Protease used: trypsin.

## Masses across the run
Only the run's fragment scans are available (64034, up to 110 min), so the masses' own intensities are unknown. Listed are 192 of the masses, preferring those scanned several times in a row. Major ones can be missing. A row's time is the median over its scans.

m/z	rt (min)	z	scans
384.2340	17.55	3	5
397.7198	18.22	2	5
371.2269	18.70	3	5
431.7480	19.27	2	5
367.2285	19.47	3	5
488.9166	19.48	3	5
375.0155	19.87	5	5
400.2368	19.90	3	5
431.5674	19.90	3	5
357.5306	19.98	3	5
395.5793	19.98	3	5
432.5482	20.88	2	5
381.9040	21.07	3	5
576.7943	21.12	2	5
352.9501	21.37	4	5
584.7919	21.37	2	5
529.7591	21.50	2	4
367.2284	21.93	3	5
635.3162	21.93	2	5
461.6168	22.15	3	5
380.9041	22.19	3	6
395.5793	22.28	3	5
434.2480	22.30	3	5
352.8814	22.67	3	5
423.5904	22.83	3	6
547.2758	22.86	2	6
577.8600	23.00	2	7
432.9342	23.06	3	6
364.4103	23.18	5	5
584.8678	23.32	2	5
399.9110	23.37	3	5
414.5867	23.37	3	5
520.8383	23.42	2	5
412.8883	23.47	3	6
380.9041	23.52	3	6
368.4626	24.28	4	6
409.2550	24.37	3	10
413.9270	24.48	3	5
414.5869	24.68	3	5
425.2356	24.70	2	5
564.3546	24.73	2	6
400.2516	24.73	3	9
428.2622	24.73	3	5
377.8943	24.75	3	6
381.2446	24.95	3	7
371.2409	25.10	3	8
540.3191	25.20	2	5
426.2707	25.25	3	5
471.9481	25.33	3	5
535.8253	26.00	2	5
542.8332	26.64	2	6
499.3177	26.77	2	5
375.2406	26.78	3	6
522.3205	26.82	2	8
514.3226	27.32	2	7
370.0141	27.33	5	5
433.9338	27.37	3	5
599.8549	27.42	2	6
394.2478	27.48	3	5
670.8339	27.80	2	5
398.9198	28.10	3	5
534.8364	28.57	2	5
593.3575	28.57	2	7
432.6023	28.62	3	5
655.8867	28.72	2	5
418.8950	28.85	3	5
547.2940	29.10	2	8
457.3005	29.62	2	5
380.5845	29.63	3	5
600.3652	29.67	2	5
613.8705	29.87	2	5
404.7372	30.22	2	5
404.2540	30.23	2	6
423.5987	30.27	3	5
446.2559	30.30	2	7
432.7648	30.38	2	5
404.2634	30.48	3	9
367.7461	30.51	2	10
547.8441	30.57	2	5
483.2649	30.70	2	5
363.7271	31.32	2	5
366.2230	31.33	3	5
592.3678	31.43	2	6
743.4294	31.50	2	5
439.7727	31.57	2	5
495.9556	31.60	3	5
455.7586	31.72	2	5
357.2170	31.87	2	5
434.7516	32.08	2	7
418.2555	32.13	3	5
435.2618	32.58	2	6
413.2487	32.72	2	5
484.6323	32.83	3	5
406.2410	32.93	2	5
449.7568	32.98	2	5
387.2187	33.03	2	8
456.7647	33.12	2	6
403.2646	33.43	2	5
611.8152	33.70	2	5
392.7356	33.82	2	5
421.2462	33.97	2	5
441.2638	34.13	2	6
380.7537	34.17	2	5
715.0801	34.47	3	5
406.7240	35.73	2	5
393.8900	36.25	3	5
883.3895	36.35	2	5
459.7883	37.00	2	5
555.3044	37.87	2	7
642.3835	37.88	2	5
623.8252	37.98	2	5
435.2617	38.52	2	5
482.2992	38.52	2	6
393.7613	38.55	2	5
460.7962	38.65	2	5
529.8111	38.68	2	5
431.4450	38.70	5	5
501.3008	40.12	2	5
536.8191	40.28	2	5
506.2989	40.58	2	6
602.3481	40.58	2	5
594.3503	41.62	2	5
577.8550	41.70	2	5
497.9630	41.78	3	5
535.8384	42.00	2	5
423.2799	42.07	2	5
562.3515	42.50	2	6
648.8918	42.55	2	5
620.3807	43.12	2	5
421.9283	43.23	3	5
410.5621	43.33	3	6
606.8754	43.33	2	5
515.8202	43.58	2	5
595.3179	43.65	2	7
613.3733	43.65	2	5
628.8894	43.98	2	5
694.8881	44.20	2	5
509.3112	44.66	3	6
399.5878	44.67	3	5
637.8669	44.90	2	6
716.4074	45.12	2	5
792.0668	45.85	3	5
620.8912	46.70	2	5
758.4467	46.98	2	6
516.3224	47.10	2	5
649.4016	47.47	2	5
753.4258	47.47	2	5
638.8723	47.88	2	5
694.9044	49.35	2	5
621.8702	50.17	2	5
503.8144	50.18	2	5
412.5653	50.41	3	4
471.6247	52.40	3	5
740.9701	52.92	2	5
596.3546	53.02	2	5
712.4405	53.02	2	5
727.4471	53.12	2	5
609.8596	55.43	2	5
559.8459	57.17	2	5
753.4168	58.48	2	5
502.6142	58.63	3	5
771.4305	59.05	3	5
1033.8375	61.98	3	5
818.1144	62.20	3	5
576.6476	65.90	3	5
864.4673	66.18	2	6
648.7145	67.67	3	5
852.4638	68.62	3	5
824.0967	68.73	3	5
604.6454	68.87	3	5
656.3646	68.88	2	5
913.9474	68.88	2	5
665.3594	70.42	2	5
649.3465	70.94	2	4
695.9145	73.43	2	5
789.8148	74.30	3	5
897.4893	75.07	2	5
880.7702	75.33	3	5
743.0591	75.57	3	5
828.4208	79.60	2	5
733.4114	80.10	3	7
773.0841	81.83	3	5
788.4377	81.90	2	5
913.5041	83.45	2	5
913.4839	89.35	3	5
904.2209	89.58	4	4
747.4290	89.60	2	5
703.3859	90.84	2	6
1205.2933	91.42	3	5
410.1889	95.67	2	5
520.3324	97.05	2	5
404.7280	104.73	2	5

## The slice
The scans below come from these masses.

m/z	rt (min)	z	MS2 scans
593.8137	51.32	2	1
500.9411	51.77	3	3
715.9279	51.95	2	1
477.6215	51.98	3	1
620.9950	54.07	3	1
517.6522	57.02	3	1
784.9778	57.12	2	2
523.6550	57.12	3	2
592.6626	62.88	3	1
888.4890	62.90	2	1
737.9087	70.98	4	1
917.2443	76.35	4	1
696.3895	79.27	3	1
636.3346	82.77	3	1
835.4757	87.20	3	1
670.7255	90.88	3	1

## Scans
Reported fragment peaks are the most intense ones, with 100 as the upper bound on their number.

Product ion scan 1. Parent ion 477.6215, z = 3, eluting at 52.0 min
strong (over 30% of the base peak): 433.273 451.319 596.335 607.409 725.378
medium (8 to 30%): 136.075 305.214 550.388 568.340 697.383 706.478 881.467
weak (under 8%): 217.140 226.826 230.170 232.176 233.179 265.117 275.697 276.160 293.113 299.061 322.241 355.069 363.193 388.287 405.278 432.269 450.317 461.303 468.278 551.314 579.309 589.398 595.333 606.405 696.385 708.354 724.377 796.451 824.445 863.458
Peptide: [TMTpro]-QYEVGVK[TMTpro] (99%)
Ion assignments: immonium Y 136.075, int. YE-CO 265.117, y2++ 275.697, int. YE 293.113, intact tag 305.214, a1 405.278, b1 433.273, y1 451.319, y2 550.388, a2 568.340, b2-NH3 579.309, y3-H2O 589.398, b2 596.335, y3 607.409, a3 697.383, y4 706.478, b3-NH3 708.354, b3 725.378, a4 796.451, b4 824.445, b5-H2O 863.458, b5 881.467

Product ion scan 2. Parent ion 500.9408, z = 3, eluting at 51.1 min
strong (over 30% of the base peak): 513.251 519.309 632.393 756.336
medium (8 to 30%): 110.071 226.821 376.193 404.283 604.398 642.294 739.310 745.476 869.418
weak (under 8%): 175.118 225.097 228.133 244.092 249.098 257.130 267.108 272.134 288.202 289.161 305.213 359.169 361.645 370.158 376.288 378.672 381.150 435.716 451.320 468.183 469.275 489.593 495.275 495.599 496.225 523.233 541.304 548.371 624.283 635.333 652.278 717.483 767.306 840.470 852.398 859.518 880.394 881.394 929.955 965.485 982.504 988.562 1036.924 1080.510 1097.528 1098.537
Peptide: [TMTpro]-VDLLNQ[Deamidated]HSNR (99%)
Ion assignments: immonium H 110.071, y1 175.118, int. HS 225.097, int. LN 228.133, int. NQ[Deamidated] 244.092, y4++ 257.130, int. Q[Deamidated]H 267.108, y2-NH3 272.134, y2 289.161, intact tag 305.213, y3-NH3 359.169, y6-NH3++ 370.158, y3 376.193, a1 376.288, y6++ 378.672, int. NQ[Deamidated]H 381.150, b1 404.283, int. NQ[Deamidated]HS 468.183, y4-NH3 496.225, y4 513.251, b2 519.309, a3 604.398, y5-H2O 624.283, b3 632.393, y5 642.294, a4 717.483, y6-NH3 739.310, b4 745.476, y6 756.336, y7-NH3 852.398, b5 859.518, y7 869.418, y8-NH3 965.485, y8 982.504, b6 988.562, y9-NH3 1080.510, y9 1097.528, y9 iso1 1098.537

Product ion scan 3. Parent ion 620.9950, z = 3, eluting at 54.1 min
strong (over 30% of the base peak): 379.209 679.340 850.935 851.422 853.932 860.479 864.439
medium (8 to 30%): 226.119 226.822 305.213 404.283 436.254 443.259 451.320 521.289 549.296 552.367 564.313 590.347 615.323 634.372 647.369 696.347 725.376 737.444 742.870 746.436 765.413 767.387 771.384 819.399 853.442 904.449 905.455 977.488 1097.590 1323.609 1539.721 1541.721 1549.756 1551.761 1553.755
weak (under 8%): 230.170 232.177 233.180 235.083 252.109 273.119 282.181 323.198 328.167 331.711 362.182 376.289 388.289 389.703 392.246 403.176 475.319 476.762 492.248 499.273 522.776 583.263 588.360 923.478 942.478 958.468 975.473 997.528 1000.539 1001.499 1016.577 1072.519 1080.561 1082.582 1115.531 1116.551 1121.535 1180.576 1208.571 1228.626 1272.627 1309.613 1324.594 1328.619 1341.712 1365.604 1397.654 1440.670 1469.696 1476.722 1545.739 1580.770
Peptide: [TMTpro]-VADGVNHPALFNM[Oxidation]R (55%); [TMTpro]-VADGVNHPALYNMR (35%)
Ion assignments, taking the likeliest candidate: int. PAL 282.181, intact tag 305.213, a1 376.289, b1 404.283, b2 475.319, b7++ 499.273, y4 583.263, b3 590.347, prec-NH3+++ 615.323, b4 647.369, y5 696.347, b5 746.436, y6 767.387, b6 860.479, y7 864.439, b7 997.528, y8 1001.499, y9 1115.531, y13-NH3 1440.670

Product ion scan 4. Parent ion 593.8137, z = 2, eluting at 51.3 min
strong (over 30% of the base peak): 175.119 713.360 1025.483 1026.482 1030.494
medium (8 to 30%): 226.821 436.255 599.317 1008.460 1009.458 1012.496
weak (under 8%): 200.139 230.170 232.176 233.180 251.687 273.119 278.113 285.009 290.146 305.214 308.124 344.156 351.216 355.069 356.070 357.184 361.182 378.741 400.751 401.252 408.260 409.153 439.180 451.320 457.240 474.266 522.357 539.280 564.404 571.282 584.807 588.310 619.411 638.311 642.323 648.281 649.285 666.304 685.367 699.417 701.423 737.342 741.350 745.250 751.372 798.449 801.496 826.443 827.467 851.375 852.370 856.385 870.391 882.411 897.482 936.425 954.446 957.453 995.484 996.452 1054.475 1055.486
Peptide: [TMTpro]-MYNIADR (99%)
Ion assignments: y1 175.119, y2-NH3 273.119, y2 290.146, intact tag 305.214, y3-NH3 344.156, y3 361.182, a1 408.260, b1 436.255, y4-NH3 457.240, y4 474.266, y5-NH3 571.282, prec-H2O++ 584.807, y5 588.310, b2 599.317, a3 685.367, b3 713.360, y6 751.372, a4 798.449, b4 826.443, b5 897.482, b6-NH3 995.484

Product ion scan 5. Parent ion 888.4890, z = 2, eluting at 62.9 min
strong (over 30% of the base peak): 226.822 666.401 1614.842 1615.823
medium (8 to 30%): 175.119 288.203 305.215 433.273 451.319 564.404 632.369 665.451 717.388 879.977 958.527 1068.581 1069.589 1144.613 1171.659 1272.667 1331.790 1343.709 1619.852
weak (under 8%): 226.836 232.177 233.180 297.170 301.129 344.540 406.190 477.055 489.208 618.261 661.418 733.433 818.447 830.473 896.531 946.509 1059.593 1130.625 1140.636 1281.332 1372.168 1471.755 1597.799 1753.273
Peptide: [TMTpro]-QAQWQLAQTEIR (99%)
Ion assignments: y1 175.119, y2 288.203, intact tag 305.215, b1 433.273, b3 632.369, y6 717.388, b4 818.447, y7 830.473, prec-NH3++ 879.977, b5 946.509, y8 958.527, b6 1059.593, b7 1130.625, y9 1144.613, y10 1272.667, y11 1343.709, b10-NH3 1471.755

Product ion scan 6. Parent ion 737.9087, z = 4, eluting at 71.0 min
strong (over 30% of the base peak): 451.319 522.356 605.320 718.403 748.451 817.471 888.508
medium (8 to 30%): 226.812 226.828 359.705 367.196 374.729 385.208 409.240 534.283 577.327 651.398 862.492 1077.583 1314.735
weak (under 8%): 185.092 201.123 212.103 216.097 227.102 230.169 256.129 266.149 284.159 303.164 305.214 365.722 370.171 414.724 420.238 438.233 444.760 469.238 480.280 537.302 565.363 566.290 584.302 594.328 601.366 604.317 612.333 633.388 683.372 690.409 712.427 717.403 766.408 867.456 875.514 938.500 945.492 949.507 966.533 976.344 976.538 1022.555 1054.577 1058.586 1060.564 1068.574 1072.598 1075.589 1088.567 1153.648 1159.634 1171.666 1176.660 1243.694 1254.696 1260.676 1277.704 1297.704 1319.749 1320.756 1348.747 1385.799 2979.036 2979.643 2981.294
Peptide: [TMTpro]-DNAIVAPSVTLNTATVTNNPEAK[TMTpro] (99%)
Ion assignments: int. PS 185.092, int. VT 201.123, int. NP 212.103, int. NT 216.097, int. PE 227.102, int. APS 256.129, int. PSV-H2O 266.149, int. PSV 284.159, intact tag 305.214, y4-H2O++ 365.722, y4++ 374.729, int. PSVT 385.208, b1 420.238, y1 451.319, y2 522.356, b2 534.283, a3 577.327, b3 605.320, int. PSVTLN 612.333, y3-H2O 633.388, y3 651.398, a4 690.409, b4 718.403, y4 748.451, b5 817.471, y5 862.492, b6 888.508, y6 976.538, y17-NH3++ 1022.555, b8-H2O 1054.577, y7-NH3 1060.564, b8 1072.598, y7 1077.583, b9-H2O 1153.648, y8-NH3 1159.634, b9 1171.666, y8 1176.660, b10-H2O 1254.696, y9-NH3 1260.676, y9 1277.704, y10 1348.747, b11 1385.799
Probably mixed in: [TMTpro]-LITQDEAILR/2 at m/z 738.44, with y5 601.366, b5 875.514, y8 945.492, y9 1058.586, b7 1075.589

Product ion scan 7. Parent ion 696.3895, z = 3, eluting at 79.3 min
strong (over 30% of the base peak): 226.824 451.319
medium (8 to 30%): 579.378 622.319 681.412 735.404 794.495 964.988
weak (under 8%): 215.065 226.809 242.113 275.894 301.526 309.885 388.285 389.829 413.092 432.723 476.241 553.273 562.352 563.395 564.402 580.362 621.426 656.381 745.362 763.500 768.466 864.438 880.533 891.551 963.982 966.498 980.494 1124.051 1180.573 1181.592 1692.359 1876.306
Peptide: [TMTpro]-EMGLESATGILTEK[TMTpro] (99%)
Ion assignments: y1 451.319, y2-H2O 562.352, y2 580.362, b3 622.319, y3 681.412, b4 735.404, y4 794.495, b5 864.438, b9 1180.573

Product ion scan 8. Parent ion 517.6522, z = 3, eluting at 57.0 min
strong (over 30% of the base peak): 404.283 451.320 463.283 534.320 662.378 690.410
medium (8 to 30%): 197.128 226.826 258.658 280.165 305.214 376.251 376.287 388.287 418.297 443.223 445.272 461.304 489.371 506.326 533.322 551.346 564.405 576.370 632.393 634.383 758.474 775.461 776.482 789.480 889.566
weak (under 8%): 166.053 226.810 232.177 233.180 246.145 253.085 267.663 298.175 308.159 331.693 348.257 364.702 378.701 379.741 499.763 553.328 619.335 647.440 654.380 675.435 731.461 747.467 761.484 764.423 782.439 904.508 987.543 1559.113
Peptide: [TMTpro]-ASAQLET[Dehydrated]IK[TMTpro] (90%)
Ion assignments: int. T[Dehydrated]I 197.128, intact tag 305.214, a1 348.257, b1 376.251, y4-H2O++ 379.741, b2-H2O 445.272, y1 451.320, b2 463.283, a3 506.326, b3 534.320, y2 564.405, a4 634.383, y3 647.440, b4 662.378, a5 747.467, y4-H2O 758.474, b5 775.461, y4 776.482, y5 889.566, b6 904.508, b7 987.543

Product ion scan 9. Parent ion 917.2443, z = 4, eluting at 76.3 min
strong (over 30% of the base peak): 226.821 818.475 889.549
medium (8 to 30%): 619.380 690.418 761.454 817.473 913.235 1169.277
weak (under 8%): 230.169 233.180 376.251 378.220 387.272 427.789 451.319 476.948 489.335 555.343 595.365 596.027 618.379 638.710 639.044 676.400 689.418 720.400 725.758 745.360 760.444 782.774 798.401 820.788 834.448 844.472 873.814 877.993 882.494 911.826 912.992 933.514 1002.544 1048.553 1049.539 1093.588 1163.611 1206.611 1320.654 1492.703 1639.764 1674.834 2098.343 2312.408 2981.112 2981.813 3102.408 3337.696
Peptide: [TMTpro]-SGK[TMTpro]IDQK[TMTpro]DELFGDNASDVNGFEVLR (99%)
Ion assignments: y3 387.272, b5++ 555.343, b6++ 619.380, b9+++ 638.710, b9+++ iso1 639.044, b10+++ 676.400, y6 720.400, b13+++ 782.774, b14+++ 820.788, y7 834.448, b15+++ 844.472, b17+++ 911.826, prec-NH3++++ 912.992, prec-NH3++++ iso1 913.235, y8 933.514, y9 1048.553, y11 1206.611, y12 1320.654, y14 1492.703, y15 1639.764

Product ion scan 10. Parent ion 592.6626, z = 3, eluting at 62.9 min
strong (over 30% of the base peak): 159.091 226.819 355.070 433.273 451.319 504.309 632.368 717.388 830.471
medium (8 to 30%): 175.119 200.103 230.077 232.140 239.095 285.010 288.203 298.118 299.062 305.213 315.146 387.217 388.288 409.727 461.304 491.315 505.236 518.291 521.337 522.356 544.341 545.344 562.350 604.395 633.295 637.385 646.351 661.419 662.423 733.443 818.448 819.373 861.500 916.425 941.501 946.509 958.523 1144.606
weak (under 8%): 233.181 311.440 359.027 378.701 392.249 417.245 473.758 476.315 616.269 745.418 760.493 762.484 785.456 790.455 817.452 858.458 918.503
The same neutral mass as scan 5, at another charge and at about the same time. Shared peaks include scan 5's b4, b5, y1, y2, y6, y7, y8 and y9.
Peptide: [TMTpro]-QAQWQLAQTEIR (99%)
Ion assignments: immonium W 159.091, y1 175.119, int. AQ 200.103, y2 288.203, intact tag 305.213, int. QW 315.146, y3 417.245, b1 433.273, a2 476.315, b2 504.309, y4 518.291, b3 632.368, y5 646.351, y6 717.388, a4 790.455, b4 818.448, y7 830.471, y8-NH3 941.501, b5 946.509, y8 958.523, y9 1144.606

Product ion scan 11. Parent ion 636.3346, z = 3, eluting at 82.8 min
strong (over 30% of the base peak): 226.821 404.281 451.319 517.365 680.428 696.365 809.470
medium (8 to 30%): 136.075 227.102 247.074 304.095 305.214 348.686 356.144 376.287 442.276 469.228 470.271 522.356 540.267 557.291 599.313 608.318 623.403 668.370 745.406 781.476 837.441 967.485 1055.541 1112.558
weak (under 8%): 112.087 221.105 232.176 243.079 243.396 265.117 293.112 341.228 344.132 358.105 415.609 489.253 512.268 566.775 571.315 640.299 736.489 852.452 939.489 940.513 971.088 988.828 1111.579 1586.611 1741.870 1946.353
Peptide: [TMTpro]-VLYEMDGVPEE[Dehydrated]LAR (50%); [TMTpro]-VLYEMDGVPE[Dehydrated]ELAR (5%)
Ion assignments, taking the likeliest candidate: immonium R-NH3 112.087, immonium Y 136.075, int. PE 227.102, int. MD 247.074, int. YE-CO 265.117, int. YE 293.112, int. MDG 304.095, intact tag 305.214, y3-H2O 341.228, y6++ 348.686, a1 376.287, b1 404.281, y4 470.271, b2 517.365, y5 599.313, b3 680.428, y6 696.365, a4 781.476, b4 809.470, y8 852.452, b5 940.513, y9 967.485, b6 1055.541, b7 1112.558

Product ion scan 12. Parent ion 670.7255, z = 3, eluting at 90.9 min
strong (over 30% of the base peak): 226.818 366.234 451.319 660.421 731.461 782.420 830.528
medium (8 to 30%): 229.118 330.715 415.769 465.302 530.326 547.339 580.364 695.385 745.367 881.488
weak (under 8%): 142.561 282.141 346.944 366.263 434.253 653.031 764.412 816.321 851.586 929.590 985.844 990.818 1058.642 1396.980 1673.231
Peptide: [TMTpro]-EILAVVEAVSN[Deamidated]EK[TMTpro] (99%)
Ion assignments: int. VE 229.118, b1 434.253, y1 451.319, b2 547.339, y2 580.364, b3 660.421, y3 695.385, b4 731.461, y4-H2O 764.412, y4 782.420, b5 830.528, y5 881.488, b6 929.590, b7 1058.642

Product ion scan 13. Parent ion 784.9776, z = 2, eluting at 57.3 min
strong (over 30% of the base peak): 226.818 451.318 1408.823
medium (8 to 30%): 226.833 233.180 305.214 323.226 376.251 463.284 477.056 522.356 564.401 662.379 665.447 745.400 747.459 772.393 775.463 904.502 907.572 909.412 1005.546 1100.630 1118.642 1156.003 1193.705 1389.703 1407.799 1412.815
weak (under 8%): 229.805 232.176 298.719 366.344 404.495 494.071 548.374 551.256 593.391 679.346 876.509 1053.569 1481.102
Compared with scan 8, this peptide measures about 18.01 Da heavier. The peaks in common include scan 8's b1, b2, b4, b5, b6, y1 and y2. Moved by the same mass: scan 8's b7 to 1005.546, y3 to 665.447, y5 to 907.572.
Peptide: [TMTpro]-ASAQLETIK[TMTpro] (99%)
Ion assignments: intact tag 305.214, b1 376.251, y1 451.318, b2 463.284, y2 564.401, b4 662.379, y3 665.447, b5 775.463, a6 876.509, b6 904.502, y5 907.572, b7 1005.546, b8-H2O 1100.630, b8 1118.642, y8 1193.705

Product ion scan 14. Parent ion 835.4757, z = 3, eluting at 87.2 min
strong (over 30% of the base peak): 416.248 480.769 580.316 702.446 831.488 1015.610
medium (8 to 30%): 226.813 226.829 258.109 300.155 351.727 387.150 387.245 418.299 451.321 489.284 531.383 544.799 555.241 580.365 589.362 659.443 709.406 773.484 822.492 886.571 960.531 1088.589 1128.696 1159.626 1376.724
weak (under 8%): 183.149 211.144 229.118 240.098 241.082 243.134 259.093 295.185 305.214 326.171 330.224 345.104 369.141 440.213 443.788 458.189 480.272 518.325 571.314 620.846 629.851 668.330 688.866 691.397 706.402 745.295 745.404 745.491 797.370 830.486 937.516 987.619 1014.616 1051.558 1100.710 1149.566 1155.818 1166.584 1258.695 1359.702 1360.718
Peptide: [TMTpro]-IIQNLEIPIDNDLEEK[TMTpro] (99%)
Ion assignments: intact tag 305.214, int. PID 326.171, int. DND 345.104, b1 418.299, int. PIDN 440.213, y1 451.321, int. IDND 458.189, b2 531.383, int. PIDND 555.241, y2 580.365, b3 659.443, int. PIDNDL 668.330, y9++ 688.866, y3-H2O 691.397, y3 709.406, y10++ 745.404, a4 745.491, b4 773.484, y4 822.492, b5 886.571, y5 937.516, a6 987.619, b6 1015.610, y6 1051.558, b7 1128.696, y7-NH3 1149.566, y7 1166.584, y9-NH3 1359.702, y9 1376.724

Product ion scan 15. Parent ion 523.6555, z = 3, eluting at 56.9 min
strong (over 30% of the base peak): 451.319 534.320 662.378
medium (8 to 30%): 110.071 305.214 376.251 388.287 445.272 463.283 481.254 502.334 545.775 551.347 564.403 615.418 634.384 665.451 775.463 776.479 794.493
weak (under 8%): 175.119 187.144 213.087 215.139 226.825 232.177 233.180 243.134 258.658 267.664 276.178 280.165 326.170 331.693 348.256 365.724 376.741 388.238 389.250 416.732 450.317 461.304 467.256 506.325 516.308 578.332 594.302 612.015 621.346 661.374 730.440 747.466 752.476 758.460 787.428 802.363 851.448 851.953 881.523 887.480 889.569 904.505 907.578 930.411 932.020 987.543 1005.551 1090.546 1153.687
Same neutral mass as scan 13, at another charge and at about the same time. Recurring here: scan 13's b4, b5, b6, b7, y1, y2, y3 and y5.
Peptide: [TMTpro]-ASAQLETIK[TMTpro] (99%)
Ion assignments: int. TI-CO 187.144, int. TI 215.139, int. LE 243.134, intact tag 305.214, a1 348.256, b1 376.251, b2-H2O 445.272, y1 451.319, b2 463.283, a3 506.325, b3-H2O 516.308, b3 534.320, y2 564.403, a4 634.384, b4 662.378, y3 665.451, a5 747.466, b5 775.463, y4-H2O 776.479, y4 794.493, b6-NH3 887.480, y5-H2O 889.569, b6 904.505, y5 907.578, b7-H2O 987.543, b7 1005.551

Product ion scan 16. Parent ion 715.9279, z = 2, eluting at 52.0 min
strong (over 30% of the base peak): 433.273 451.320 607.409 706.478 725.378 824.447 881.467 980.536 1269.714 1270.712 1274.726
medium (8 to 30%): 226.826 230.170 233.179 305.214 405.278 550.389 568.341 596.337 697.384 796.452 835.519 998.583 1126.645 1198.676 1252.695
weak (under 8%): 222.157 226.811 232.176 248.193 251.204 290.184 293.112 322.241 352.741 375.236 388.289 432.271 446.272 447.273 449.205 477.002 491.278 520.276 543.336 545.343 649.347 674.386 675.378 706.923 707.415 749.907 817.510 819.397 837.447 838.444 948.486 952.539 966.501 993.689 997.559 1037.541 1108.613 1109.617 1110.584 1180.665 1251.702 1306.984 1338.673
The same neutral mass as scan 1, at another charge and at about the same time. Recurring here: scan 1's b2, b3, b4, b5, y1, y2, y3 and y4.
Peptide: [TMTpro]-QYEVGVK[TMTpro] (99%)
Ion assignments: int. YE 293.112, intact tag 305.214, a1 405.278, b1 433.273, int. YEVG 449.205, y1 451.320, y6-NH3++ 491.278, y2 550.389, a2 568.341, b2 596.337, y3 607.409, a3 697.384, y4 706.478, prec-H2O++ 706.923, prec-NH3++ 707.415, b3 725.378, a4 796.452, y5-H2O 817.510, b4 824.447, y5 835.519, b5 881.467, a6 952.539, b6 980.536, y6 998.583

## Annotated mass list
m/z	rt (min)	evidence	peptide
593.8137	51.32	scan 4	[TMTpro]-MYNIADR
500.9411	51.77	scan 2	[TMTpro]-VDLLNQ[Deamidated]HSNR
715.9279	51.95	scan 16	[TMTpro]-QYEVGVK[TMTpro]
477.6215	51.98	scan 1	[TMTpro]-QYEVGVK[TMTpro]
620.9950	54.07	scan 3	[TMTpro]-VADGVNHPALFNM[Oxidation]R (uncertain)
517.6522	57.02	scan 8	[TMTpro]-ASAQLET[Dehydrated]IK[TMTpro]
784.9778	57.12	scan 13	[TMTpro]-ASAQLETIK[TMTpro]
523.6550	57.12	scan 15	[TMTpro]-ASAQLETIK[TMTpro]
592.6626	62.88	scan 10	[TMTpro]-QAQWQLAQTEIR
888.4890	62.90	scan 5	[TMTpro]-QAQWQLAQTEIR
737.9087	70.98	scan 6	[TMTpro]-DNAIVAPSVTLNTATVTNNPEAK[TMTpro]
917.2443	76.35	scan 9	[TMTpro]-SGK[TMTpro]IDQK[TMTpro]DELFGDNASDVNGFEVLR
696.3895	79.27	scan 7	[TMTpro]-EMGLESATGILTEK[TMTpro]
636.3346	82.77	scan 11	[TMTpro]-VLYEMDGVPEE[Dehydrated]LAR (uncertain)
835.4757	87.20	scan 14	[TMTpro]-IIQNLEIPIDNDLEEK[TMTpro]
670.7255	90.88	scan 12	[TMTpro]-EILAVVEAVSN[Deamidated]EK[TMTpro]